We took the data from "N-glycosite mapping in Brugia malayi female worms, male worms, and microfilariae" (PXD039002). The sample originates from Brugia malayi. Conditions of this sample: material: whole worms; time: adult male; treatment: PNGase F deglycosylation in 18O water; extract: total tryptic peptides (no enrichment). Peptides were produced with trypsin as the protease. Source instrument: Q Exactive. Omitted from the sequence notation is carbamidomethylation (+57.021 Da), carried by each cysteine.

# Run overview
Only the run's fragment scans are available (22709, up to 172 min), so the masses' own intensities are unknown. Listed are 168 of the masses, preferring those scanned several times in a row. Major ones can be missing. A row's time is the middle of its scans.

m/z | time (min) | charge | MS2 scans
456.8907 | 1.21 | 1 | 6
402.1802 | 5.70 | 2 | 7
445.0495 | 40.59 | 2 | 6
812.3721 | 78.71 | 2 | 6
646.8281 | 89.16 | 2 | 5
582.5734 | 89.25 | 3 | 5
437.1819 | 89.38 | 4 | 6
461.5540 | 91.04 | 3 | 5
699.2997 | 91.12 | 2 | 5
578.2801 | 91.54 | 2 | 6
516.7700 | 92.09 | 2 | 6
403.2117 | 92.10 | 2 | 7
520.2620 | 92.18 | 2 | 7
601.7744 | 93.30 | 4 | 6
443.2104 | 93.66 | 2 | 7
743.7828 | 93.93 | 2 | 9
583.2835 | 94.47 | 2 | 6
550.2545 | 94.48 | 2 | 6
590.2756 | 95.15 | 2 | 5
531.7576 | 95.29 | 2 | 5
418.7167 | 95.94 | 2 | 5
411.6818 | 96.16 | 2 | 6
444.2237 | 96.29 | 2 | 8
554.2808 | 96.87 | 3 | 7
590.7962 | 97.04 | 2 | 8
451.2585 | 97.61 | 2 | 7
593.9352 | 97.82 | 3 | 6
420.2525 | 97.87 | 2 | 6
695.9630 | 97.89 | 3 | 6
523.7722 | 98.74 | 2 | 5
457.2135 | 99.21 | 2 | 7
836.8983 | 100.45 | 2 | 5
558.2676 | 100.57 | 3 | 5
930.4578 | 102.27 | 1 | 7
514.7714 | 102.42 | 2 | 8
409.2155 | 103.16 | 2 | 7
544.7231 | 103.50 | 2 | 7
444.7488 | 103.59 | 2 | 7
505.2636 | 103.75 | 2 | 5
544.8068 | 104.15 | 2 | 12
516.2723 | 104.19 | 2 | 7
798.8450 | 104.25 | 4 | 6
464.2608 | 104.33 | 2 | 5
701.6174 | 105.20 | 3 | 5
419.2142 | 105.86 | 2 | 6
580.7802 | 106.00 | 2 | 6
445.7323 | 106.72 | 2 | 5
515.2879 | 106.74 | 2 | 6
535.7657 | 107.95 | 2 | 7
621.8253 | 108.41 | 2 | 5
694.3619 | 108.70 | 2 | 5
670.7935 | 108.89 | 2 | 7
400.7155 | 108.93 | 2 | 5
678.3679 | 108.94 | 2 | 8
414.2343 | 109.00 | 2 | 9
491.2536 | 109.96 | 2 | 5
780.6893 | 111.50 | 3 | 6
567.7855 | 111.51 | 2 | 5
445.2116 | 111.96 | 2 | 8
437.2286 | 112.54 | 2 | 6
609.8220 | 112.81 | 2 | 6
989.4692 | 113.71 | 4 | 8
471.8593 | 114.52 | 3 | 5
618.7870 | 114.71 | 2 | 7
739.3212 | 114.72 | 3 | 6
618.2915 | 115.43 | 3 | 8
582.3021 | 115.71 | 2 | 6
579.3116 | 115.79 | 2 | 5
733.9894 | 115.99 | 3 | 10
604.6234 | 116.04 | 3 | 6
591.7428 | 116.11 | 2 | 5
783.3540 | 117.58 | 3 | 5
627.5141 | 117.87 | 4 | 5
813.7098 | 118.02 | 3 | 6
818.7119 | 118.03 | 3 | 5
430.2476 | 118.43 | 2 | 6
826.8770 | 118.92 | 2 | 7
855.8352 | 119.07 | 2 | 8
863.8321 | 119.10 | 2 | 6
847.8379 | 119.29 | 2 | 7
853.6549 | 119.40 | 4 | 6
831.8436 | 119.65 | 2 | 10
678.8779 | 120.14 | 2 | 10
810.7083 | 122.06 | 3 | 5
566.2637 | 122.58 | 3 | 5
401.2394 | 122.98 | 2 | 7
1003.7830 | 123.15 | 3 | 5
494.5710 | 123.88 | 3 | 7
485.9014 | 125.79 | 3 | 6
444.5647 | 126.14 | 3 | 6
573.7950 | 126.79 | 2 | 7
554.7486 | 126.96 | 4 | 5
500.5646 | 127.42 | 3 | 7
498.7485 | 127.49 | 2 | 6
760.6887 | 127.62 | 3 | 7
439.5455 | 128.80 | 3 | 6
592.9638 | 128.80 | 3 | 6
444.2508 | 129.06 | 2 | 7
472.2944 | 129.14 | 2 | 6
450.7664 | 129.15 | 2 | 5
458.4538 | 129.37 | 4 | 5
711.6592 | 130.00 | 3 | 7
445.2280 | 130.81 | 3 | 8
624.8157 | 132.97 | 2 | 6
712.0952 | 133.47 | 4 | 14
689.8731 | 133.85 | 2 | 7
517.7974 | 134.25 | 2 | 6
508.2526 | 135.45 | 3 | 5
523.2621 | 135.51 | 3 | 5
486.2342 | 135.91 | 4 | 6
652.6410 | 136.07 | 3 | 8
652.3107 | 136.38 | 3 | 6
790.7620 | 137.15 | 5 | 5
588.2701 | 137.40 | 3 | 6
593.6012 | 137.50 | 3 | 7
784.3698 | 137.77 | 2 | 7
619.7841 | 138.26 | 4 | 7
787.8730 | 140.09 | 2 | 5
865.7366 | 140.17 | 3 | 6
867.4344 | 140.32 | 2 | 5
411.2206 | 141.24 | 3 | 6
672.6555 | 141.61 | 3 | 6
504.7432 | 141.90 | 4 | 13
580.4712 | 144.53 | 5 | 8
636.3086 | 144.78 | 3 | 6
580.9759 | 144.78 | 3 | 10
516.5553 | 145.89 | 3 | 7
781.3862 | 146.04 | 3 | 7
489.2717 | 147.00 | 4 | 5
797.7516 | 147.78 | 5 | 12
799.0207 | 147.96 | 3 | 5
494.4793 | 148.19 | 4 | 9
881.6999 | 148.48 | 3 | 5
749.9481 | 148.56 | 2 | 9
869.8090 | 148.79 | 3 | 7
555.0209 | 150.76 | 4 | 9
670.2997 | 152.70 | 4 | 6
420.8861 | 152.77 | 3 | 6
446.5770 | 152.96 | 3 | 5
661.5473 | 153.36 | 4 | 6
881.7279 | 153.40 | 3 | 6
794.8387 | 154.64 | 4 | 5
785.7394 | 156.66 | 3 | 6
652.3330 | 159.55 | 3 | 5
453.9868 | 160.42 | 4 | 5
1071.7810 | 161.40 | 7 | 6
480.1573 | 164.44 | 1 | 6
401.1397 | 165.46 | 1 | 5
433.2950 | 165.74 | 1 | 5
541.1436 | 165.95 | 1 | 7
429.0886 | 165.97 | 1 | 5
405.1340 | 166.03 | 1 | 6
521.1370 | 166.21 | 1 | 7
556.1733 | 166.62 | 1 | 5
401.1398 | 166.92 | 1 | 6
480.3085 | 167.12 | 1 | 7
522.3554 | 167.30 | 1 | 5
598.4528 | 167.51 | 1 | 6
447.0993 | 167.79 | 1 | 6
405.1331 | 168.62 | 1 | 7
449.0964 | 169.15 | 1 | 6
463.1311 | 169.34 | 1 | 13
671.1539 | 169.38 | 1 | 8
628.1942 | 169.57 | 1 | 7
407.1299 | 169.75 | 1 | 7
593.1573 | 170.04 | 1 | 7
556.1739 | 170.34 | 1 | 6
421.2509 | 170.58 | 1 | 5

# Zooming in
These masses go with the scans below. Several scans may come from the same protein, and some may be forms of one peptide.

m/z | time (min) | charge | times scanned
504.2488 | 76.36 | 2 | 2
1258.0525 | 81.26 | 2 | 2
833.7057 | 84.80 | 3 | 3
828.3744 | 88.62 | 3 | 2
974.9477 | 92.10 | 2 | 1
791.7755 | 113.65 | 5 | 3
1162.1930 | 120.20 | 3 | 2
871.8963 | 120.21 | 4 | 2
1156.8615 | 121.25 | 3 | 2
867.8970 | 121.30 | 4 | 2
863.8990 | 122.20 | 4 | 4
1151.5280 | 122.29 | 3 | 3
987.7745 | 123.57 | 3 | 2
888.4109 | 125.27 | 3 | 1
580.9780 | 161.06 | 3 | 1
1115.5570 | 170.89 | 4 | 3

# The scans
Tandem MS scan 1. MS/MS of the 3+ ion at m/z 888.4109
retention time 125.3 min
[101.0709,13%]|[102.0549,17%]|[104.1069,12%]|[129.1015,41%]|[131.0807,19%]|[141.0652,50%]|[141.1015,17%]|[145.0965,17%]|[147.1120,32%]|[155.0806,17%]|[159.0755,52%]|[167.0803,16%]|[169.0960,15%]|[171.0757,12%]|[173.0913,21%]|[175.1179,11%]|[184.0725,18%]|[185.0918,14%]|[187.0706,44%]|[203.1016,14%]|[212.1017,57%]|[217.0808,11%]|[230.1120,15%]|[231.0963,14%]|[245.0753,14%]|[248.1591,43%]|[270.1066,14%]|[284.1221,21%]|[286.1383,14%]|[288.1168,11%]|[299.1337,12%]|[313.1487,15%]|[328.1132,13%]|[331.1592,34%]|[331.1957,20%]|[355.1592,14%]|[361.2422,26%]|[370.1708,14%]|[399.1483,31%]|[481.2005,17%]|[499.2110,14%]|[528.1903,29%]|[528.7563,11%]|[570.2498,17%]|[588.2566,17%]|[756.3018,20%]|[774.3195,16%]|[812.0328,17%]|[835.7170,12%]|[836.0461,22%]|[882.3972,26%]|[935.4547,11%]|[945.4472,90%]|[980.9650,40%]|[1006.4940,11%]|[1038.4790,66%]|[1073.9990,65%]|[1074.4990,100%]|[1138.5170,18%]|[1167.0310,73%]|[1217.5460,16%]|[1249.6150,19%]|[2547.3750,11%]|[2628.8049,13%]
Interpreted peaks:
ion	m/z
y21^2+ iso1	1074.50
y18^2+	945.45
y23^2+	1167.03
y20^2+	1038.48
y21^2+	1074.00
b3-H2O	212.10
b2	159.08
b2-H2O	141.07
internal GE	187.07
y2	248.16
y1-H2O	129.10
y19^2+	980.97
b4	331.16
y1	147.11
internal PADD	399.15
internal PADDE	528.19
y3	361.24
prec-H2O^3+	882.40
y25^3+ iso1	836.05
internal DAP	284.12
internal TA	173.09
a2	131.08
y12	1249.62
y22^2+	1138.52
internal TA-CO	145.10
y24^3+	812.03
b7	588.26
b7-H2O	570.25
internal TA-H2O	155.08
internal AP-CO	141.10
imm. E	102.05
y24^2+	1217.55
b9	774.32
b3	230.11
b4-H2O	313.15
internal AP	169.10
internal DE	245.08
b5-H2O	370.17
internal TGE-H2O	270.11
b6-H2O	499.21
internal ADAP	355.16
y25^3+	835.72
internal TGE	288.12
internal DT	217.08
y9	935.45
y10	1006.49
Best hit: GTATGEADAPADDEIDKASGDDTVLTK
Estimated confidence: very high, 99%
Alternative assignments: none
Protein: Bm9163, isoform a (Bm9163, A0A0J9XPQ2)

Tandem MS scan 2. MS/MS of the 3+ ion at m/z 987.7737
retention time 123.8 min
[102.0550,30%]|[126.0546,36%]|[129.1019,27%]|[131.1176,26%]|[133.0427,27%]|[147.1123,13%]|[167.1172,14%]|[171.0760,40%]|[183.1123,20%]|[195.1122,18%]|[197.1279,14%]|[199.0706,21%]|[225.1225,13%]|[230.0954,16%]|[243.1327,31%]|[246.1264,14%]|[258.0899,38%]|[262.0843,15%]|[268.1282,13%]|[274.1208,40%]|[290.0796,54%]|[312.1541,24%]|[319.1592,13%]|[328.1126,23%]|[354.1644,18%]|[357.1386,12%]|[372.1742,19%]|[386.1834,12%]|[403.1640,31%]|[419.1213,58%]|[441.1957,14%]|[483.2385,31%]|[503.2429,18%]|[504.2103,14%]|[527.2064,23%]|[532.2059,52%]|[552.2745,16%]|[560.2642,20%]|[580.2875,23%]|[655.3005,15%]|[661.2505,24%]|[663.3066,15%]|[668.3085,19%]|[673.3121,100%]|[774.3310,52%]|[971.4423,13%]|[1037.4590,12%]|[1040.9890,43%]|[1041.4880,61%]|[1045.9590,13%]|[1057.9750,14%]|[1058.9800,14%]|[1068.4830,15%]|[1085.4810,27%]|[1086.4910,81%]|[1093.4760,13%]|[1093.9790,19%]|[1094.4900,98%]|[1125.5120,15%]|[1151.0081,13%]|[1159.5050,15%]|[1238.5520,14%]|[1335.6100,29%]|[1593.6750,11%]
Interpreted peaks:
ion	m/z
y7	673.31
y21^2+	1094.49
internal CEE	419.12
b6	774.33
b4	532.21
b2	274.12
b3	403.16
internal KPCP	483.24
imm. E	102.06
y14	1335.61
y21-H2O^2+	1085.48
imm. C(cam)	133.04
y1-H2O	129.10
internal P(ox)GPSGD	527.21
y6	560.26
y14^2+	668.31
internal EEL	372.17
internal EEL-H2O	354.16
y5	503.24
y12	1125.51
y11	1068.48
y7-H2O	655.30
a2	246.13
a4	504.21
y13	1238.55
y20^2+	1045.96
y10	971.44
y1	147.11
y3	319.16
internal PP(ox)G	268.13
internal PSGD	357.14
internal CKP	386.18
Best hit: ICEELEPPP(ox)CKPCPP(ox)GPP(ox)GQP(ox)GPSGDK
Estimated confidence: very low, 25%
Alternative assignments: ICEELEPPPCKP(ox)CPP(ox)GPP(ox)GQP(ox)GPSGDK (very low, 25%); ICEELEPP(ox)PCKPCPP(ox)GPP(ox)GQP(ox)GPSGDK (very low, 25%)
Protein: Bm9729, isoform a (Bm9729, A0A0K0K0A3), if the peptide is right

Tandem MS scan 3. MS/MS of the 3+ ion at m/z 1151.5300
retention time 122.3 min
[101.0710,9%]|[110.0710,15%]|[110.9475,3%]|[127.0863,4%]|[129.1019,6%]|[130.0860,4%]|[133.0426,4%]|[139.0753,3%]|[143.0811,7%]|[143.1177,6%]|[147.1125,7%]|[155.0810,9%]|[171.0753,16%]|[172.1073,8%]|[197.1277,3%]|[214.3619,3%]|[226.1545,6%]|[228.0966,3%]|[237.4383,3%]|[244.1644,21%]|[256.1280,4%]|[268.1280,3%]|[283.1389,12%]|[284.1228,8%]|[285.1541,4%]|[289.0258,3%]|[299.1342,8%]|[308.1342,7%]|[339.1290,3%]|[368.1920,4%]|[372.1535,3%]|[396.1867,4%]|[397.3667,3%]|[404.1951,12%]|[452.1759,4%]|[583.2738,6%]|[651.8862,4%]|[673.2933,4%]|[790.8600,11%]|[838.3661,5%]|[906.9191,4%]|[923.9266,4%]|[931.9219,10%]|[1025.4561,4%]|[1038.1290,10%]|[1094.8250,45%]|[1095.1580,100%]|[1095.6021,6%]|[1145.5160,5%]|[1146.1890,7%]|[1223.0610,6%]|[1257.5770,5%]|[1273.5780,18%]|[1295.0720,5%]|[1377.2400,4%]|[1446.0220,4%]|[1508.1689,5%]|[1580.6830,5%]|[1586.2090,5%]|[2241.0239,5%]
Interpreted peaks:
ion	m/z
y33^3+ iso1	1095.16
y33^3+	1094.83
y2	244.16
y12	1273.58
imm. H	110.07
y3	404.20
internal PGQ	283.14
y15^2+	790.86
y18^2+	931.92
imm. Q	101.07
internal PGE	284.12
internal P(ox)GQ	299.13
y1	147.11
internal P(ox)GH	308.13
a2	143.12
y24^2+	1223.06
internal PGEIGE	583.27
y2-H2O	226.15
y1-H2O	129.10
y30^2+	1508.17
y25-H2O^2+	1257.58
y26^2+	1295.07
prec-H2O^3+	1145.52
y15	1580.68
internal PP(ox)GQ	396.19
imm. C(cam)	133.04
y1-NH3	130.09
internal P(ox)GP	268.13
Best hit: GLP(ox)GPP(ox)GQQGSPGEIGEPGQP(ox)GHP(ox)GQSGEQGICPK
Estimated confidence: very low, 30%
Alternative assignments: none
Protein: Bm9729, isoform a (Bm9729, A0A0K0K0A3), if the peptide is right

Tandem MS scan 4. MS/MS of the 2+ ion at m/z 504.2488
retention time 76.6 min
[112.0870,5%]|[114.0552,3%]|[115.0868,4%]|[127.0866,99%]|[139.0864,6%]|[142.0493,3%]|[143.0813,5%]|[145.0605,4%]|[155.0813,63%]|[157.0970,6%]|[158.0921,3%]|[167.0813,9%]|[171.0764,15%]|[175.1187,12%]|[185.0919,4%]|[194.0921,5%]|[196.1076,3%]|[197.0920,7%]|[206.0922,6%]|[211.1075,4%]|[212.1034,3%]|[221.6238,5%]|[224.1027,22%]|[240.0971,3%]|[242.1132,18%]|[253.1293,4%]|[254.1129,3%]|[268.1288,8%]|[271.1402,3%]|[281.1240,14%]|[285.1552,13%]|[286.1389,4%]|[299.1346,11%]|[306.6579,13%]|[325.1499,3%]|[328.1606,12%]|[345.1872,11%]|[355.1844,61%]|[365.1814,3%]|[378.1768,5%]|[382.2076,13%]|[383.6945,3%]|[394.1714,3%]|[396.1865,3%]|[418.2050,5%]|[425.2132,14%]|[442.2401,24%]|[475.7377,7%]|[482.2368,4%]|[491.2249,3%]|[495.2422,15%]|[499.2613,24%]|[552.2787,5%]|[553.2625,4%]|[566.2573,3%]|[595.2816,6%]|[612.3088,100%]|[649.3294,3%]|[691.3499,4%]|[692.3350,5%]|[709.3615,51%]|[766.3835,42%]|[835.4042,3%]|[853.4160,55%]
Interpreted peaks:
ion	m/z
y6	612.31
a2	127.09
b2	155.08
y7^2+	355.18
y9	853.42
y7	709.36
y8	766.38
y5	499.26
y4	442.24
b3-H2O	224.10
b3	242.11
internal P(ox)G	171.08
prec-H2O^2+	495.24
b4-H2O	281.12
y4-NH3	425.21
y6^2+	306.66
y3-NH3	328.16
y1	175.12
b4	299.13
y3	345.19
internal PS-H2O	167.08
internal GPP(ox)	268.13
y10^2+	475.74
y6-NH3	595.28
internal PS-CO	157.10
y7-NH3	692.34
y9-H2O^2+	418.21
b5-H2O	378.18
imm. R-NH3	112.09
internal P(ox)G-CO	143.08
internal PS	185.09
internal PP(ox)	211.11
y5-NH3	482.24
internal SG	145.06
a4	271.14
y1-NH3	158.09
y8^2+	383.69
b5	396.19
internal GPP(ox)G	325.15
b6-H2O	491.22
y9-H2O	835.40
b7	566.26
internal PP(ox)GP	365.18
Best hit: GPSGPP(ox)GPP(ox)GR
Estimated confidence: moderate, 75%
Alternative assignments: none
Protein: Bm9729, isoform a (Bm9729, A0A0K0K0A3), if the peptide is right

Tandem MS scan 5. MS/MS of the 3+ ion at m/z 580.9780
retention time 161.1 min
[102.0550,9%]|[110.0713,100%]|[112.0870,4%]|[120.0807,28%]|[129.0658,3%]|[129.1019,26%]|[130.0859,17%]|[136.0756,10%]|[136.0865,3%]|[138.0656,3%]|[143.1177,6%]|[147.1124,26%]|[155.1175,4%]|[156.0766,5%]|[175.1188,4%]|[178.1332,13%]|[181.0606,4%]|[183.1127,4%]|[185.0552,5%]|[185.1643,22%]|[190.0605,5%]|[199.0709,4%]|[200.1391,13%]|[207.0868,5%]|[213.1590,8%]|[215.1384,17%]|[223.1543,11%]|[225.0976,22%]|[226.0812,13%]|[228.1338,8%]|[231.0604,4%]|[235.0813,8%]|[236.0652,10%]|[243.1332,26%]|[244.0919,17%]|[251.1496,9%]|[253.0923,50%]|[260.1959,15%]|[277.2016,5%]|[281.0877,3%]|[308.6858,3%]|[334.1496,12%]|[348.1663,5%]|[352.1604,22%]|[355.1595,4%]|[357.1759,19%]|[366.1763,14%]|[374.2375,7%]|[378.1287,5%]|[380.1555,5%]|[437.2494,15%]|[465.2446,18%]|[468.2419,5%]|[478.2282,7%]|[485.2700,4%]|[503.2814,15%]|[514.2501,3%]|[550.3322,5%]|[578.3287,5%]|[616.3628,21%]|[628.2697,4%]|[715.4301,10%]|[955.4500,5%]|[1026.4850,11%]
Interpreted peaks:
ion	m/z
imm. H	110.07
internal DH	253.09
imm. F	120.08
y1-H2O	129.10
y1	147.11
internal IE	243.13
internal DH-CO	225.10
internal VDH	352.16
a2	185.16
y5	616.36
internal IEN	357.18
b4	465.24
internal EN	244.09
y1-NH3	130.09
internal IE-CO	215.14
y2	260.20
a4	437.25
y4	503.28
internal DHL	366.18
internal EN-H2O	226.08
internal NL-CO	200.14
b9	1026.49
internal HL-CO	223.15
y6	715.43
internal HL	251.15
imm. E	102.06
b2	213.16
internal NL	228.13
b8^2+	478.23
y3	374.24
b8	955.45
b5	578.33
internal FDD	378.13
a5	550.33
y4-H2O	485.27
internal DD	231.06
y5^2+	308.69
Best hit: IVDHLFDDAVIENLK
Estimated confidence: very high, 99%
Alternative assignments: none
Protein: Dolichyl-diphosphooligosaccharide--protein glycosyltransferase subunit 1 (Bma-ribo-1, A0A0K0JKY4)

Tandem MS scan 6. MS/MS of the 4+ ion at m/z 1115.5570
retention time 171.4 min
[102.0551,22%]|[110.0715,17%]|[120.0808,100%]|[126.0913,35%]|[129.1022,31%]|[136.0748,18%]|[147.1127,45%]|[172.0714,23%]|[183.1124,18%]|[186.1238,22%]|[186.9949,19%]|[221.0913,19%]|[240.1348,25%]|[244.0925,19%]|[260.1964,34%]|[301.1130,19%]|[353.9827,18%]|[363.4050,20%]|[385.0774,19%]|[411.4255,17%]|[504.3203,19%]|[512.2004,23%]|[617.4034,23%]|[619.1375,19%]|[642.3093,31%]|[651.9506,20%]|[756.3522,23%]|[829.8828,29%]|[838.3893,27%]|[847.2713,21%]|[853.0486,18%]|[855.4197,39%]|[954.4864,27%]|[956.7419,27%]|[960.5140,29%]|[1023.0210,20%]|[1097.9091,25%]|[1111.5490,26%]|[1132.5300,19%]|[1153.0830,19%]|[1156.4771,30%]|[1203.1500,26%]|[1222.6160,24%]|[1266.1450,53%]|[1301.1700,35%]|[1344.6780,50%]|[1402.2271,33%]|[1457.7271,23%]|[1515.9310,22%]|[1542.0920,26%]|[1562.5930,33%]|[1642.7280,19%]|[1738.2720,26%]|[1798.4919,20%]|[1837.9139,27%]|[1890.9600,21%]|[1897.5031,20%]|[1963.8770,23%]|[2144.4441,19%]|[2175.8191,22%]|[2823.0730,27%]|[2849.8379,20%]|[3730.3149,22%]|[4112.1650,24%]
Interpreted peaks: nothing assigned
Best hit: unknown

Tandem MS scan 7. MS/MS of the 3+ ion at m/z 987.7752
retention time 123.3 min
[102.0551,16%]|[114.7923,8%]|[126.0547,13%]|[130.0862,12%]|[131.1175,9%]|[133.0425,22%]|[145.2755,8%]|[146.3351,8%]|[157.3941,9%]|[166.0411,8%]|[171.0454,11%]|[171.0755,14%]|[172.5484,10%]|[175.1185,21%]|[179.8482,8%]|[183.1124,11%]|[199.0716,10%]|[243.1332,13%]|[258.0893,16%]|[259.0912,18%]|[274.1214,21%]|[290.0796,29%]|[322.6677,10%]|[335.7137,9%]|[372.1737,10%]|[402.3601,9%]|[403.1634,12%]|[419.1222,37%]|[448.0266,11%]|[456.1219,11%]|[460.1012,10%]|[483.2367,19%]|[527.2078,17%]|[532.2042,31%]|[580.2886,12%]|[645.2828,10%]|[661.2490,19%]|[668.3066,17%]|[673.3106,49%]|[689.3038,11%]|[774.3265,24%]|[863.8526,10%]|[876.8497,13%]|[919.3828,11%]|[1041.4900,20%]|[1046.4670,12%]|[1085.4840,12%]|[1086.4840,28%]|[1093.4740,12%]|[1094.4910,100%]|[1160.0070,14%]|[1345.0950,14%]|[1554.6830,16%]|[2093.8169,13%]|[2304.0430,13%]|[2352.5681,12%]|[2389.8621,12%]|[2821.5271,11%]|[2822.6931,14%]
Interpreted peaks:
ion	m/z
y21^2+	1094.49
y7	673.31
internal CEE	419.12
b4	532.20
b6	774.33
imm. C(cam)	133.04
b2	274.12
internal PPCK	483.24
y14^2+	668.31
internal P(ox)GPSGD	527.21
imm. E	102.06
y21-H2O^2+	1085.48
internal PPCKP	580.29
y1-NH3	130.09
b3	403.16
b5	645.28
internal EEL	372.17
Best hit: ICEELEP(ox)PPCKPCPP(ox)GPP(ox)GQP(ox)GPSGDK
Estimated confidence: very low, 25%
Alternative assignments: none
Protein: Bm9729, isoform a (Bm9729, A0A0K0K0A3), if the peptide is right

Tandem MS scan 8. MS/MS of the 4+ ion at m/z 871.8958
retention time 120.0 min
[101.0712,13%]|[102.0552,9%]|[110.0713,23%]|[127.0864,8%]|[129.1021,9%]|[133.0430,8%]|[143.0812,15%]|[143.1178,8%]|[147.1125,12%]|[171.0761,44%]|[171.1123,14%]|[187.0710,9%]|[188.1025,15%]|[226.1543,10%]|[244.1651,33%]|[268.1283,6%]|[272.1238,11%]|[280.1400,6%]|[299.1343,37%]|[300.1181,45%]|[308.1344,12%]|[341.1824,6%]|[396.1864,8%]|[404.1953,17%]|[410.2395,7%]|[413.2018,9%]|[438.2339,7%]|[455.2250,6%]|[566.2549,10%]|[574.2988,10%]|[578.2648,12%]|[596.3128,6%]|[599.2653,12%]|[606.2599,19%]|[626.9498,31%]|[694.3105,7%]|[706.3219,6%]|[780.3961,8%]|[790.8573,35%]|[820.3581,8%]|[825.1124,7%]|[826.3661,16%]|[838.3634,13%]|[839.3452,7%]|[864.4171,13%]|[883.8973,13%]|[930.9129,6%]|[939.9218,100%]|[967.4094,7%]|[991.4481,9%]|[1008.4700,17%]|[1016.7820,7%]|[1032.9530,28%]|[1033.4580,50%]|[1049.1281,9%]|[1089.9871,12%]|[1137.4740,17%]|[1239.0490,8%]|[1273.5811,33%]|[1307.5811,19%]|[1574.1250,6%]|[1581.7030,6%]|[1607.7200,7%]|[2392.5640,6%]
Interpreted peaks:
ion	m/z
y18^2+	939.92
y20^2+ iso1	1033.46
internal P(ox)GE	300.12
internal P(ox)G	171.08
internal P(ox)GQ	299.13
y15^2+	790.86
y12	1273.58
y2	244.17
y18^3+	626.95
y20^2+	1032.95
imm. H	110.07
b14	1307.58
internal P(ox)GQP(ox)GH	606.26
b11	1008.47
y3	404.20
y24^3+	826.37
internal P(ox)G-CO	143.08
b2	171.11
imm. Q	101.07
b9	864.42
internal P(ox)GH	308.13
y1	147.11
internal P(ox)GEIGE	599.27
internal P(ox)GPP(ox)GQ	566.25
y2-H2O	226.15
y5	574.30
imm. E	102.06
y1-H2O	129.10
internal GE	187.07
b11-NH3	991.45
internal P(ox)GEI	413.20
imm. C(cam)	133.04
y24^2+	1239.05
internal PP(ox)GQ	396.19
a2	143.12
a5	410.24
b5	438.23
y18-H2O^2+	930.91
b4	341.18
internal P(ox)GP	268.13
Best hit: GLP(ox)GPP(ox)GQQGSP(ox)GEIGEP(ox)GQP(ox)GHP(ox)GQSGEQGICPK
Estimated confidence: low, 40%
Alternative assignments: none
Protein: Bm9729, isoform a (Bm9729, A0A0K0K0A3), if the peptide is right

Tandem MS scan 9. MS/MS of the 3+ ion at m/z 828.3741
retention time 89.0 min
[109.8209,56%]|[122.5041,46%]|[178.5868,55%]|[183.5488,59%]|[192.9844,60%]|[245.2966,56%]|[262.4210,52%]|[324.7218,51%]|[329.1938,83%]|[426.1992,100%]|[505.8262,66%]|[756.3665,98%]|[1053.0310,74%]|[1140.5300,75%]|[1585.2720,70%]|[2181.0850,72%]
Interpreted peaks:
ion	m/z
b5	426.20
y8	756.37
y3	329.19
y12	1140.53
Best hit: TGPP(ox)GP(ox)P(ox)GPPGPDGNP(ox)GVDGSPGEPGR
Estimated confidence: very low, 15%
Alternative assignments: TGP(ox)PGPP(ox)GPP(ox)GPDGNP(ox)GVDGSPGEPGR (very low, 15%)
Protein: Bm9729, isoform a (Bm9729, A0A0K0K0A3), if the peptide is right

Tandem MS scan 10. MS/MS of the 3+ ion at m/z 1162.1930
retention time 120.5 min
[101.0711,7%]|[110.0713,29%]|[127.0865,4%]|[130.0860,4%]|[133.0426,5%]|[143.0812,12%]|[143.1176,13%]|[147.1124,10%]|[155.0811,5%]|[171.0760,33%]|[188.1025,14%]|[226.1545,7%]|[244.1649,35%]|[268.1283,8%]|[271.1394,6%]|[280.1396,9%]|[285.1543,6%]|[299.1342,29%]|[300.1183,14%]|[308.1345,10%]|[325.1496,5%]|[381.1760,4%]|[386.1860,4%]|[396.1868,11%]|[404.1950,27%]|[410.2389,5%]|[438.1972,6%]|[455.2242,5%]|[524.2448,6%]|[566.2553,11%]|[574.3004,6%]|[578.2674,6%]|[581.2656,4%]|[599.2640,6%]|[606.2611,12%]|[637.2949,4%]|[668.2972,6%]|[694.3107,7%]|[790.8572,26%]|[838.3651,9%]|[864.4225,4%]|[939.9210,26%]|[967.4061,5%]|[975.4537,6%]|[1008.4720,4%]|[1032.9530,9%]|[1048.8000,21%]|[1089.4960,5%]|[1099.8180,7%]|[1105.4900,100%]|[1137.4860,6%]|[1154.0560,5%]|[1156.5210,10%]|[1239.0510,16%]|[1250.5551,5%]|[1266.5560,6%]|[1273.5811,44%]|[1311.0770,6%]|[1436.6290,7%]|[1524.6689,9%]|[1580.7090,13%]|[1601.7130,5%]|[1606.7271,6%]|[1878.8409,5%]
Interpreted peaks:
ion	m/z
y33^3+	1105.49
y12	1273.58
y2	244.16
internal P(ox)G	171.08
imm. H	110.07
internal P(ox)GQ	299.13
y3	404.20
y18^2+	939.92
y15^2+	790.86
y24^2+	1239.05
internal P(ox)GE	300.12
y15	1580.71
a2	143.12
internal P(ox)G-CO	143.08
internal P(ox)GQP(ox)GH	606.26
internal PP(ox)GQ	396.19
internal P(ox)GPP(ox)GQ	566.26
y1	147.11
internal P(ox)GH	308.13
prec-NH3^3+	1156.52
y20^2+	1032.95
internal P(ox)GP	268.13
imm. Q	101.07
y2-H2O	226.15
y9	975.45
internal P(ox)GPP(ox)G	438.20
y5	574.30
internal PP(ox)GQQ	524.24
y26^2+	1311.08
internal P(ox)GEIGE	599.26
b17	1606.73
imm. C(cam)	133.04
y21^2+	1089.50
y18	1878.84
internal GPP(ox)G	325.15
internal GP	155.08
y12^2+	637.29
b9	864.42
internal GP-CO	127.09
b11	1008.47
y1-NH3	130.09
y3-H2O	386.19
internal PP(ox)GQQG	581.27
internal P(ox)GPP(ox)	381.18
Best hit: GLP(ox)GPP(ox)GQQGSP(ox)GEIGEP(ox)GQP(ox)GHP(ox)GQSGEQGICPK
Estimated confidence: very low, 30%
Alternative assignments: none
Protein: Bm9729, isoform a (Bm9729, A0A0K0K0A3), if the peptide is right

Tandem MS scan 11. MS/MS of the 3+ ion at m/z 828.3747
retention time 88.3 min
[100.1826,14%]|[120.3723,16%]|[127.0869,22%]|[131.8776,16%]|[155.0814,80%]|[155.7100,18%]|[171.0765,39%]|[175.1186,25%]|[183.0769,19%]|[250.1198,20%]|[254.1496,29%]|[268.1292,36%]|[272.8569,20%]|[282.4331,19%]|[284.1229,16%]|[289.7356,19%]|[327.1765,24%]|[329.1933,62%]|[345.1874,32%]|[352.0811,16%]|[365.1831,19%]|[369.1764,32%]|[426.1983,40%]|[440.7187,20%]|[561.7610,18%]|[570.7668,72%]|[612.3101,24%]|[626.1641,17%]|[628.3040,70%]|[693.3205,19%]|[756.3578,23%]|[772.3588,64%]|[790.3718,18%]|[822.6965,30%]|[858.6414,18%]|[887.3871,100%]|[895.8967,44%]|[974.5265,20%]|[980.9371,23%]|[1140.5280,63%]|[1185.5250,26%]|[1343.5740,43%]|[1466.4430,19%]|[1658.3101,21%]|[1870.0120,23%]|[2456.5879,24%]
Interpreted peaks:
ion	m/z
y9	887.39
internal GP	155.08
y12^2+	570.77
y6	628.30
y8	772.36
y12	1140.53
y3	329.19
y19^2+	895.90
b15	1343.57
b5	426.20
internal P(ox)G	171.08
internal GPP(ox)	268.13
b4	369.18
prec-NH3^3+	822.70
internal PGV	254.15
y1	175.12
y21^2+	980.94
internal GP-CO	127.09
internal PP(ox)GP	365.18
b8	693.32
b9	790.37
y12-H2O^2+	561.76
internal GEP	284.12
Best hit: TGPP(ox)GPP(ox)GPP(ox)GPDGNPGVDGSP(ox)GEPGR
Estimated confidence: very low, 35%
Alternative assignments: none
Protein: Bm9729, isoform a (Bm9729, A0A0K0K0A3), if the peptide is right

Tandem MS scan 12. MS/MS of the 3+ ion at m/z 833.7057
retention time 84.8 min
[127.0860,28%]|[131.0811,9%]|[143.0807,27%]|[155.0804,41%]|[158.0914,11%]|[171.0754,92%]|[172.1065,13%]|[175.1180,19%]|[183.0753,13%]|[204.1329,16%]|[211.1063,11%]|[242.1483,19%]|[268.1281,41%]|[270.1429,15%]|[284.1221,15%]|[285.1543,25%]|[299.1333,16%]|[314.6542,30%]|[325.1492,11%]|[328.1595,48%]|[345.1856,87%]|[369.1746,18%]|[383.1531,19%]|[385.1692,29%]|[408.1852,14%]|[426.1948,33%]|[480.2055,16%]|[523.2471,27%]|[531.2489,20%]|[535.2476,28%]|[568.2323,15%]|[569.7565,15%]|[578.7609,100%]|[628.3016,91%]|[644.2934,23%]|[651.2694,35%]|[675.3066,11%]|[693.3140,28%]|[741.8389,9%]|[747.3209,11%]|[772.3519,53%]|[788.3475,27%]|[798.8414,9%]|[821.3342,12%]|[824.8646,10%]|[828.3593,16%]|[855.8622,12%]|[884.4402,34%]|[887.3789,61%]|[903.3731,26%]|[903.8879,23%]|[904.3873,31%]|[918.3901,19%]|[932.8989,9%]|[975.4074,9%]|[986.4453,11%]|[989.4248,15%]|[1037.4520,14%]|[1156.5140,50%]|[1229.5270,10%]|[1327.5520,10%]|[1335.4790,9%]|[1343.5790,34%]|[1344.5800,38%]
Interpreted peaks:
ion	m/z
y12^2+	578.76
internal P(ox)G	171.08
y6	628.30
y3	345.19
y9	887.38
y8	772.35
y12	1156.51
y3-NH3	328.16
internal GPP(ox)	268.13
internal GP	155.08
b15 iso1	1344.58
b15	1343.58
b5	426.19
y19^2+ iso1	904.39
y6^2+	314.65
internal P(ox)GVD	385.17
b8	693.31
internal PP(ox)GPP(ox)G	535.25
internal GP-CO	127.09
b6	523.25
internal P(ox)G-CO	143.08
y19^2+	903.89
y5	531.25
internal P(ox)GPD	383.15
y1	175.12
b4	369.17
internal GSPG	299.13
internal PP(ox)GPD	480.21
y12-H2O^2+	569.76
internal P(ox)GV	270.14
internal PGE	284.12
y22^2+	1037.45
b5-H2O	408.19
internal GPP(ox)G	325.15
y1-NH3	158.09
internal PP(ox)	211.11
y10	986.45
b8-H2O	675.31
b14	1229.53
y17^2+	798.84
a2	131.08
Best hit: TGPP(ox)GPP(ox)GPP(ox)GPDGNP(ox)GVDGSPGEP(ox)GR
Estimated confidence: moderate, 70%
Alternative assignments: none
Protein: Bm9729, isoform a (Bm9729, A0A0K0K0A3), if the peptide is right

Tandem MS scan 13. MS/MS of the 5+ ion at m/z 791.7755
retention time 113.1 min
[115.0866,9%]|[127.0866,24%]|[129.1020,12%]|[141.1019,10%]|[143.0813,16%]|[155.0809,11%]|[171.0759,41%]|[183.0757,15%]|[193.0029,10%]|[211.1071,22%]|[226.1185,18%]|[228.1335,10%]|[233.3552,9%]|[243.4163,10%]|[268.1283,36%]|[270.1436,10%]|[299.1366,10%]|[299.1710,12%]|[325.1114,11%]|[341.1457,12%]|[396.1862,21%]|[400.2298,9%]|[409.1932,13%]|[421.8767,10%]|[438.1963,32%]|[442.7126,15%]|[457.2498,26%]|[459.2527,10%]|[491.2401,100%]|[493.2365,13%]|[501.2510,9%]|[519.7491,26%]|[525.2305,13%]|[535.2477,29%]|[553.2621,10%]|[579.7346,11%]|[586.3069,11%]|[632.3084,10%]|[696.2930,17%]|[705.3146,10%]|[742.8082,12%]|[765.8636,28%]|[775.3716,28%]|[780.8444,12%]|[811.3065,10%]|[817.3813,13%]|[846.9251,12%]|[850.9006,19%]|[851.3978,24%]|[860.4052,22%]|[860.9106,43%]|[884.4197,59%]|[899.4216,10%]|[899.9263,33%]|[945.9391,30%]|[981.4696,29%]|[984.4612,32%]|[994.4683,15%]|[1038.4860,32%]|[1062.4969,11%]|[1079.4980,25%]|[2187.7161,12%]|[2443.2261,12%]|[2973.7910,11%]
Interpreted peaks: nothing assigned
Best hit: no reliable match

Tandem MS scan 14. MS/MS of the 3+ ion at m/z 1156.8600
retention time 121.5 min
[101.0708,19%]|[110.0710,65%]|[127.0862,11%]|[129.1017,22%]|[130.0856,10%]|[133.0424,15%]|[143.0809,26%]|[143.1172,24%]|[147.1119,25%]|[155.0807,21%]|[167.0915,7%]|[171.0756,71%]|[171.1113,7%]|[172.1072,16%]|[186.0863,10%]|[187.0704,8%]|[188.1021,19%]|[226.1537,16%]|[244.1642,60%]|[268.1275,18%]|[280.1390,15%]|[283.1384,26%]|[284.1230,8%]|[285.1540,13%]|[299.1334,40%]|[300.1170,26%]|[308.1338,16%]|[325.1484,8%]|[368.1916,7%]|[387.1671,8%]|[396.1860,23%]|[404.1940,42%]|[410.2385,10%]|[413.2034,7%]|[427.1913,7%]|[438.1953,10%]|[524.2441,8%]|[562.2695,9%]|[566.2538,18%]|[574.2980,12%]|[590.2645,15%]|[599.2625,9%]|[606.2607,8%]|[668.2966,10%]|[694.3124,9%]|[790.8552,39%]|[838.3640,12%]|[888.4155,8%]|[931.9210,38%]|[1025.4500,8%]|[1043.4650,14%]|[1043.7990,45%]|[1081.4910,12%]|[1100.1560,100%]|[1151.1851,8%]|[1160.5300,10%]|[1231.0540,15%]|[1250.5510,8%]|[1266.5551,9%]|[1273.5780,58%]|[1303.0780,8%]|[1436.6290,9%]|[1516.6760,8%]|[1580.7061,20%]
Interpreted peaks:
ion	m/z
y33^3+	1100.16
imm. H	110.07
y2	244.16
y12	1273.58
y3	404.19
internal P(ox)GQ	299.13
y15^2+	790.86
y18^2+	931.92
internal P(ox)GE	300.12
internal PGQ	283.14
y1	147.11
a2	143.12
internal PP(ox)GQ	396.19
y1-H2O	129.10
y15	1580.71
imm. Q	101.07
internal P(ox)GP	268.13
internal P(ox)GPP(ox)GQ	566.25
y2-H2O	226.15
internal P(ox)GH	308.13
y24^2+	1231.05
internal PGQP(ox)GH	590.26
imm. C(cam)	133.04
y5	574.30
y21^2+	1081.49
internal P(ox)GPP(ox)G	438.20
y1-NH3	130.09
y11	1160.53
internal P(ox)GEIGE	599.26
prec-NH3^3+	1151.19
internal GPP(ox)G	325.15
internal GEP	284.12
y8	888.42
internal P(ox)GHP(ox)GQ	606.26
y3-NH3	387.17
internal PP(ox)GQQ	524.24
y26^2+	1303.08
b2	171.11
internal P(ox)GEI	413.20
internal P(ox)GQQ	427.19
Best hit: GLP(ox)GPP(ox)GQQGSP(ox)GEIGEPGQP(ox)GHP(ox)GQSGEQGICPK
Estimated confidence: very low, 35%
Alternative assignments: none
Protein: Bm9729, isoform a (Bm9729, A0A0K0K0A3), if the peptide is right

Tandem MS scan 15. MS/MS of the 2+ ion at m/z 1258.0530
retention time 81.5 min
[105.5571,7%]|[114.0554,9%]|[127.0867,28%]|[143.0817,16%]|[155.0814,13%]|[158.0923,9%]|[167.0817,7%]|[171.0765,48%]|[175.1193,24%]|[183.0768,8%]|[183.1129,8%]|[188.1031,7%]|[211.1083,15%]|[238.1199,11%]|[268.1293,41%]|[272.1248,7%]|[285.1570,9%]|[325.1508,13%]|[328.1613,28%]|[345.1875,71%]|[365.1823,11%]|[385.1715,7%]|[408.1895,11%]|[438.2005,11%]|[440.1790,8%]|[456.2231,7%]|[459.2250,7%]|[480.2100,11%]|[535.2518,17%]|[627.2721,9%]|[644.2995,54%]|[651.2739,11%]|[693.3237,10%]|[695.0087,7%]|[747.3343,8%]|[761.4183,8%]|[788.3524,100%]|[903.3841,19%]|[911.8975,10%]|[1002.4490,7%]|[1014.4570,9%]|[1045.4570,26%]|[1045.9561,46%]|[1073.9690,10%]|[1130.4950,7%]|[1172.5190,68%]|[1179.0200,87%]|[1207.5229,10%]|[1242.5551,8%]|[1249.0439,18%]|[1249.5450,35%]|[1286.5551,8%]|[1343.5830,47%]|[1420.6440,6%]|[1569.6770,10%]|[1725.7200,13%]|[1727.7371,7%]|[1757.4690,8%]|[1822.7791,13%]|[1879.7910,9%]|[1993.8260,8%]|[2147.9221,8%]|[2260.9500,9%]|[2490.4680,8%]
Interpreted peaks:
ion	m/z
y8	788.35
y25^2+	1179.02
y3	345.19
b13	1172.52
y6	644.30
internal P(ox)G	171.08
b15	1343.58
y22^2+ iso1	1045.96
internal GPP(ox)	268.13
prec-NH3^2+	1249.55
y3-NH3	328.16
internal GP-CO	127.09
y22^2+	1045.46
y1	175.12
y9	903.38
prec-H2O^2+	1249.04
internal PP(ox)GPP(ox)G	535.25
internal P(ox)G-CO	143.08
internal PP(ox)	211.11
internal GPP(ox)G	325.15
y18	1725.72
y19	1822.78
internal GP	155.08
internal P(ox)GPP(ox)G	438.20
internal PP(ox)GPD	480.21
b5-H2O	408.19
b3-H2O	238.12
internal PP(ox)GP	365.18
y19^2+	911.90
b8	693.32
y23^2+	1073.97
y26^2+	1207.52
y20	1879.79
y6-NH3	627.27
y1-NH3	158.09
y13	1286.56
internal PP(ox)-CO	183.11
internal P(ox)GPDG	440.18
b19	1727.74
internal P(ox)GVD	385.17
y24^2+	1130.50
internal GVD	272.12
y10	1002.45
y4-H2O	456.22
Best hit: TGPP(ox)GPP(ox)GPP(ox)GPDGNP(ox)GVDGSP(ox)GEP(ox)GR
Estimated confidence: moderate, 65%
Alternative assignments: none
Protein: Bm9729, isoform a (Bm9729, A0A0K0K0A3), if the peptide is right

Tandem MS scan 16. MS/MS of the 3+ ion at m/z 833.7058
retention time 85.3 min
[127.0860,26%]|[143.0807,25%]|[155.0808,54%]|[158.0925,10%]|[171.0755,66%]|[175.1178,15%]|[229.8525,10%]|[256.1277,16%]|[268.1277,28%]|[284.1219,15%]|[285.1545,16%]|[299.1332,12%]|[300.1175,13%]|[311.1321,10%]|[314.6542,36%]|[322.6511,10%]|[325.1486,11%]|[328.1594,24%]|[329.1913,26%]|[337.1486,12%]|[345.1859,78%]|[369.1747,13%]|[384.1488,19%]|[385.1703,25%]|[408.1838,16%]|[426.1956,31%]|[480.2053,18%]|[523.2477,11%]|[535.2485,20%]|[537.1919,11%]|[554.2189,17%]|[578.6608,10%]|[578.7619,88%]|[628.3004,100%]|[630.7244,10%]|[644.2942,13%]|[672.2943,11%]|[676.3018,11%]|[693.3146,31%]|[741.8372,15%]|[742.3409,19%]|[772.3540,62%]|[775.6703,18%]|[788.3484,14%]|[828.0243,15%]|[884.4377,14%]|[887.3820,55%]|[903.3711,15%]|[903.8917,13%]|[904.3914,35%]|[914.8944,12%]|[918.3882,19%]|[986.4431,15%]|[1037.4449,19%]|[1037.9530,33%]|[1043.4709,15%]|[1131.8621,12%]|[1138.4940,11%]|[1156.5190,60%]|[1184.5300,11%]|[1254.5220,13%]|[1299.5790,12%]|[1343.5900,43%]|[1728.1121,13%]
Interpreted peaks:
ion	m/z
y6	628.30
y12^2+	578.76
y3	345.19
internal P(ox)G	171.08
y8	772.35
y12	1156.52
y9	887.38
internal GP	155.08
b15	1343.59
y6^2+	314.65
y22^2+ iso1	1037.95
b5	426.20
b8	693.31
internal GPP(ox)	268.13
internal GP-CO	127.09
internal P(ox)G-CO	143.08
internal P(ox)GVD	385.17
y3-NH3	328.16
internal PP(ox)GPP(ox)G	535.25
y22^2+	1037.44
internal PDGN	384.15
internal PP(ox)GPD	480.21
internal P(ox)GPDGN	554.22
b5-H2O	408.18
b3	256.13
prec-NH3^3+	828.02
y11	1043.47
y10	986.44
y1	175.12
internal PGE	284.12
b4	369.17
y19^2+	903.89
internal GEP(ox)	300.12
internal GSPG	299.13
b6	523.25
internal GPP(ox)G	325.15
y1-NH3	158.09
Best hit: TGPP(ox)GPP(ox)GPP(ox)GPDGNP(ox)GVDGSPGEP(ox)GR
Estimated confidence: low, 60%
Alternative assignments: TGPP(ox)GPP(ox)GP(ox)PGPDGNP(ox)GVDGSPGEP(ox)GR (very low, 10%)
Protein: Bm9729, isoform a (Bm9729, A0A0K0K0A3), if the peptide is right

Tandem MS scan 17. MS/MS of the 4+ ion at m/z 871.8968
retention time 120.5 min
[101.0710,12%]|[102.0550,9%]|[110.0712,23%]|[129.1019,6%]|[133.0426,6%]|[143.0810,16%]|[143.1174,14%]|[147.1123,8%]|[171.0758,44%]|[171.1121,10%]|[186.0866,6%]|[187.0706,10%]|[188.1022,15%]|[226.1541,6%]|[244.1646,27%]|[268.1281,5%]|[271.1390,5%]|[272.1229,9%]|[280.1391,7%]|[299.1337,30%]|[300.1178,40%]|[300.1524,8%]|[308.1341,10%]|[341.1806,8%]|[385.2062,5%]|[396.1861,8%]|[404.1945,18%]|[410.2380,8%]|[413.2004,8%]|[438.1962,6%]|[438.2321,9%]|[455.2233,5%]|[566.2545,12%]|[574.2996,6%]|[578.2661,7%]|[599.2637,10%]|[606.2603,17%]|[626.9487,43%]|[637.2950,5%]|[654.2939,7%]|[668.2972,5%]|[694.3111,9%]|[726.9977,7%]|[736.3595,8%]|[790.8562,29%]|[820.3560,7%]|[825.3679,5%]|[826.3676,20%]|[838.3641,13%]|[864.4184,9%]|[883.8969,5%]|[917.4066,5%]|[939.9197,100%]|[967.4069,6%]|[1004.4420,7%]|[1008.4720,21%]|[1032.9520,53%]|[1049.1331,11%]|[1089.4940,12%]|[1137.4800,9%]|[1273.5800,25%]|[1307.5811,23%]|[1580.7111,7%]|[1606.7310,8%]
Interpreted peaks:
ion	m/z
y18^2+	939.92
y20^2+	1032.95
internal P(ox)G	171.08
y18^3+	626.95
internal P(ox)GE	300.12
internal P(ox)GQ	299.13
y15^2+	790.86
y2	244.16
y12	1273.58
b14	1307.58
imm. H	110.07
b11	1008.47
y24^3+	826.37
y3	404.19
internal P(ox)GQP(ox)GH	606.26
internal P(ox)G-CO	143.08
a2	143.12
y21^2+	1089.49
imm. Q	101.07
internal P(ox)GPP(ox)GQ	566.25
internal P(ox)GEIGE	599.26
internal P(ox)GH	308.13
internal GE	187.07
b2	171.11
imm. E	102.06
b5	438.23
b9	864.42
b4	341.18
a5	410.24
b17	1606.73
y1	147.11
b8	736.36
internal PP(ox)GQ	396.19
internal GEI	300.15
internal P(ox)GEI	413.20
y19^2+	1004.44
y15	1580.71
y5	574.30
internal P(ox)GPP(ox)G	438.20
y1-H2O	129.10
imm. C(cam)	133.04
y2-H2O	226.15
internal GQ	186.09
internal P(ox)GP	268.13
y12^2+	637.30
Best hit: GLP(ox)GPP(ox)GQQGSP(ox)GEIGEP(ox)GQP(ox)GHP(ox)GQSGEQGICPK
Estimated confidence: very low, 35%
Alternative assignments: none
Protein: Bm9729, isoform a (Bm9729, A0A0K0K0A3), if the peptide is right

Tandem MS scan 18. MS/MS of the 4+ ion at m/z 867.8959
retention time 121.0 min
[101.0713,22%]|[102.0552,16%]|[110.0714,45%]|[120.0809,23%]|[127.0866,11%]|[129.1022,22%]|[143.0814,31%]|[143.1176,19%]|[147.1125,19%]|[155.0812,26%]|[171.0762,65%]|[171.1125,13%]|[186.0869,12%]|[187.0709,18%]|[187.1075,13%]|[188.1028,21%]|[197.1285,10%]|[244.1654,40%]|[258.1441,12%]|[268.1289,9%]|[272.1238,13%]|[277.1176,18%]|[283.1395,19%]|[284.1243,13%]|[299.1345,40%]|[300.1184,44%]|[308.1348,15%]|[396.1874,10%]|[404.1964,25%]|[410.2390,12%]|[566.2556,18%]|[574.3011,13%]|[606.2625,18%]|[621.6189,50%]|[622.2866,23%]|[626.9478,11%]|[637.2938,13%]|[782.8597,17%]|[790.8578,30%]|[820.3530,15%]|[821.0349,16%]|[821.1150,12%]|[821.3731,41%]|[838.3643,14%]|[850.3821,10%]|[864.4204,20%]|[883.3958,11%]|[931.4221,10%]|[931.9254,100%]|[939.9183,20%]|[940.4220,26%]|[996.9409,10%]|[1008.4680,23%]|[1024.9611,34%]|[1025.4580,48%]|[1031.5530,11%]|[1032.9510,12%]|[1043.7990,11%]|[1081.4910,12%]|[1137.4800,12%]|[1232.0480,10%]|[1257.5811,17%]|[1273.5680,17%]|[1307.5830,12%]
Interpreted peaks:
ion	m/z
y18^2+	931.93
y18^3+	621.62
y20^2+ iso1	1025.46
imm. H	110.07
internal P(ox)GE	300.12
y24^3+ iso1	821.37
internal P(ox)GQ	299.13
y2	244.17
y20^2+	1024.96
y15^2+	790.86
y3	404.20
b11	1008.47
imm. Q	101.07
y1-H2O	129.10
b9	864.42
a2	143.12
y1	147.11
internal PGQ	283.14
internal P(ox)GHP(ox)GQ	606.26
internal P(ox)GPP(ox)GQ	566.26
imm. E	102.06
y24^3+	821.03
internal P(ox)GH	308.13
b2	171.11
y5	574.30
internal GEP	284.12
y12^2+	637.29
y21^2+	1081.49
b14	1307.58
y17^2+	883.40
internal PP(ox)GQ	396.19
internal P(ox)GP	268.13
Best hit: GLP(ox)GPP(ox)GQQGSP(ox)GEIGEPGQP(ox)GHP(ox)GQSGEQGICPK
Estimated confidence: very low, 25%
Alternative assignments: none
Protein: Bm9729, isoform a (Bm9729, A0A0K0K0A3), if the peptide is right

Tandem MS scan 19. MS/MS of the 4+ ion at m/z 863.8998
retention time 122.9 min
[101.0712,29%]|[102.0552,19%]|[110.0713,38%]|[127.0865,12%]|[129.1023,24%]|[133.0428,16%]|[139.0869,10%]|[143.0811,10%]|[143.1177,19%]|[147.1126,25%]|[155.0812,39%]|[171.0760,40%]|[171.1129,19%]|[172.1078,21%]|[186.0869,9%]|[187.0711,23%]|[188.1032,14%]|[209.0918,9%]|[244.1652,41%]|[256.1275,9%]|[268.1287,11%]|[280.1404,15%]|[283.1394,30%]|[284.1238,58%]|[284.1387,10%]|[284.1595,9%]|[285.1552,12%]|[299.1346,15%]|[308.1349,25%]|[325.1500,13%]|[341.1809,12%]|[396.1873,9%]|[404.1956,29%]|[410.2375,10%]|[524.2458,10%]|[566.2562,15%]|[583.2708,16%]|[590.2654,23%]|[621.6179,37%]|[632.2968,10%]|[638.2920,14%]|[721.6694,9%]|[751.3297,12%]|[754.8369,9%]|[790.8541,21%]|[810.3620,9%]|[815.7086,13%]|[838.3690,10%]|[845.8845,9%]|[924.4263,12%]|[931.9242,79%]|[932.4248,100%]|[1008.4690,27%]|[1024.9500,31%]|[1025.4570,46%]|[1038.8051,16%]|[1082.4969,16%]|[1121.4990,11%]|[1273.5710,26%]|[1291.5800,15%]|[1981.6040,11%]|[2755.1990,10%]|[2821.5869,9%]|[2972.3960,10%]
Interpreted peaks:
ion	m/z
y18^2+ iso1	932.42
y18^2+	931.92
internal PGE	284.12
y20^2+ iso1	1025.46
y2	244.17
imm. H	110.07
y18^3+	621.62
y20^2+	1024.95
internal PGQ	283.14
y3	404.20
imm. Q	101.07
b11	1008.47
y12	1273.57
internal P(ox)GH	308.13
y1	147.11
y1-H2O	129.10
internal PGQP(ox)GH	590.27
y15^2+	790.85
imm. E	102.06
b2	171.11
a2	143.12
imm. C(cam)	133.04
internal PGEIGE	583.27
internal P(ox)GQ	299.13
internal P(ox)GPP(ox)GQ	566.26
b14	1291.58
y24^3+	815.71
internal GPP(ox)G	325.15
b4	341.18
internal P(ox)GP	268.13
internal PP(ox)GQQ	524.25
b3	284.16
internal PP(ox)GQ	396.19
y16-H2O^2+	845.88
Best hit: GLP(ox)GPP(ox)GQQGSPGEIGEPGQP(ox)GHP(ox)GQSGEQGICPK
Estimated confidence: very low, 35%
Alternative assignments: none
Protein: Bm9729, isoform a (Bm9729, A0A0K0K0A3), if the peptide is right

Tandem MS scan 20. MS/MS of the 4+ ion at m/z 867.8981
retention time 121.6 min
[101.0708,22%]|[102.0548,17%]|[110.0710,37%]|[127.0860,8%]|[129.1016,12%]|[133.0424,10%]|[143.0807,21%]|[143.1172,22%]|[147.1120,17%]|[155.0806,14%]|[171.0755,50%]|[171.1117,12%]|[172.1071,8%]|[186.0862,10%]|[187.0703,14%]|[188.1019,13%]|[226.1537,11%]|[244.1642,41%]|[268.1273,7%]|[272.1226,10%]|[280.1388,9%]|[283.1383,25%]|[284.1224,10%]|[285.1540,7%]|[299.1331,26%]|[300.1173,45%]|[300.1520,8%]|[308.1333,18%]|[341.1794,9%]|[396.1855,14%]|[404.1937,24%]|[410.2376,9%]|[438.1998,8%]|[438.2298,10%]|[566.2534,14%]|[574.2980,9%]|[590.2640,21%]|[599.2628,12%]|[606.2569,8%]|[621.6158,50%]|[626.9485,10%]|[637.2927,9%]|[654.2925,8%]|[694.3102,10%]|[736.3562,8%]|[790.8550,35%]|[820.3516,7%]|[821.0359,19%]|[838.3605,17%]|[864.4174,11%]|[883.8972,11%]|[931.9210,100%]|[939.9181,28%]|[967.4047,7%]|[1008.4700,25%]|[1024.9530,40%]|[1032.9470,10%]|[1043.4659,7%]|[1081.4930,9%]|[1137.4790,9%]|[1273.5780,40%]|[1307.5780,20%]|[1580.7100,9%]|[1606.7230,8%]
Interpreted peaks:
ion	m/z
y18^2+	931.92
y18^3+	621.62
internal P(ox)G	171.08
internal P(ox)GE	300.12
y2	244.16
y20^2+	1024.95
y12	1273.58
imm. H	110.07
y15^2+	790.86
internal P(ox)GQ	299.13
b11	1008.47
internal PGQ	283.14
y3	404.19
a2	143.12
imm. Q	101.07
internal P(ox)G-CO	143.08
internal PGQP(ox)GH	590.26
b14	1307.58
y24^3+	821.04
internal P(ox)GH	308.13
y1	147.11
imm. E	102.05
internal GP	155.08
internal PP(ox)GQ	396.19
internal GE	187.07
internal P(ox)GPP(ox)GQ	566.25
internal P(ox)GEIGE	599.26
y1-H2O	129.10
b2	171.11
b9	864.42
y2-H2O	226.15
imm. C(cam)	133.04
internal GEP	284.12
internal GQ	186.09
b5	438.23
a5	410.24
y15	1580.71
y21^2+	1081.49
b4	341.18
y12^2+	637.29
y5	574.30
b8	736.36
internal GP-CO	127.09
internal P(ox)GHP(ox)GQ	606.26
internal GEI	300.15
b17	1606.72
y31^3+	1043.47
internal P(ox)GP	268.13
Best hit: GLP(ox)GPP(ox)GQQGSP(ox)GEIGEPGQP(ox)GHP(ox)GQSGEQGICPK
Estimated confidence: very low, 35%
Alternative assignments: none
Protein: Bm9729, isoform a (Bm9729, A0A0K0K0A3), if the peptide is right

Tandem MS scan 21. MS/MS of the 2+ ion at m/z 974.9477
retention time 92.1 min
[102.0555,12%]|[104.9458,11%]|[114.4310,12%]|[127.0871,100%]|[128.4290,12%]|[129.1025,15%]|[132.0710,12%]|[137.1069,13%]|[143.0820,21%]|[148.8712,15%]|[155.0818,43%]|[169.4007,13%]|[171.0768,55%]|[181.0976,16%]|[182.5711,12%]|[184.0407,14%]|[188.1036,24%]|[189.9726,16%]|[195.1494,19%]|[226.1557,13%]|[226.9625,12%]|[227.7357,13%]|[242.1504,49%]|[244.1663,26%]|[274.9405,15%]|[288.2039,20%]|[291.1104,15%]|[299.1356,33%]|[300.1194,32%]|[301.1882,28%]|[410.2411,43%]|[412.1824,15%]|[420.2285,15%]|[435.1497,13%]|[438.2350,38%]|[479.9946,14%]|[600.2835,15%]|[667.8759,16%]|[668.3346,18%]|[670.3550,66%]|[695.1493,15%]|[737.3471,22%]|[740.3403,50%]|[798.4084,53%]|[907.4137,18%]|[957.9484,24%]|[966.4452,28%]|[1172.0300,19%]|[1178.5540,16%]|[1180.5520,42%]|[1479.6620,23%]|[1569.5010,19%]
Interpreted peaks: nothing assigned
Best hit: none found

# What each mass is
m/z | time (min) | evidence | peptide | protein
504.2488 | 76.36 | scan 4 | GPSGPP(ox)GPP(ox)GR (uncertain) | Bm9729, isoform a (A0A0K0K0A3), if the peptide is right
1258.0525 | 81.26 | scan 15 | TGPP(ox)GPP(ox)GPP(ox)GPDGNP(ox)GVDGSP(ox)GEP(ox)GR (uncertain) | Bm9729, isoform a (A0A0K0K0A3), if the peptide is right
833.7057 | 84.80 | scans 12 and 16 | TGPP(ox)GPP(ox)GPP(ox)GPDGNP(ox)GVDGSPGEP(ox)GR (uncertain) | Bm9729, isoform a (A0A0K0K0A3), if the peptide is right
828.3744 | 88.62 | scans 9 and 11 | TGPP(ox)GPP(ox)GPP(ox)GPDGNPGVDGSP(ox)GEPGR (only a guess) | Bm9729, isoform a (A0A0K0K0A3), if the peptide is right
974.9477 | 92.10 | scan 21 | unassigned | -
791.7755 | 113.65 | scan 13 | unassigned | -
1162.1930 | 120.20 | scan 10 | GLP(ox)GPP(ox)GQQGSP(ox)GEIGEP(ox)GQP(ox)GHP(ox)GQSGEQGICPK (only a guess) | Bm9729, isoform a (A0A0K0K0A3), if the peptide is right
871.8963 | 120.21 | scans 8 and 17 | GLP(ox)GPP(ox)GQQGSP(ox)GEIGEP(ox)GQP(ox)GHP(ox)GQSGEQGICPK (only a guess) | Bm9729, isoform a (A0A0K0K0A3), if the peptide is right
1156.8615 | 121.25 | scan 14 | GLP(ox)GPP(ox)GQQGSP(ox)GEIGEPGQP(ox)GHP(ox)GQSGEQGICPK (only a guess) | Bm9729, isoform a (A0A0K0K0A3), if the peptide is right
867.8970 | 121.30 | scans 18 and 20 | GLP(ox)GPP(ox)GQQGSP(ox)GEIGEPGQP(ox)GHP(ox)GQSGEQGICPK (only a guess) | Bm9729, isoform a (A0A0K0K0A3), if the peptide is right
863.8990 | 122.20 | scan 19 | GLP(ox)GPP(ox)GQQGSPGEIGEPGQP(ox)GHP(ox)GQSGEQGICPK (only a guess) | Bm9729, isoform a (A0A0K0K0A3), if the peptide is right
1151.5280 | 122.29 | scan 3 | GLP(ox)GPP(ox)GQQGSPGEIGEPGQP(ox)GHP(ox)GQSGEQGICPK (only a guess) | Bm9729, isoform a (A0A0K0K0A3), if the peptide is right
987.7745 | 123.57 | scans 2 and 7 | ICEELEP(ox)PPCKPCPP(ox)GPP(ox)GQP(ox)GPSGDK (only a guess) | Bm9729, isoform a (A0A0K0K0A3), if the peptide is right
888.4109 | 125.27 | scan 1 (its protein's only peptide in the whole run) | GTATGEADAPADDEIDKASGDDTVLTK | Bm9163, isoform a (A0A0J9XPQ2) (rests on one peptide)
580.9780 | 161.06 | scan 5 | IVDHLFDDAVIENLK | Bma-ribo-1
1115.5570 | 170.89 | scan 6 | unassigned | -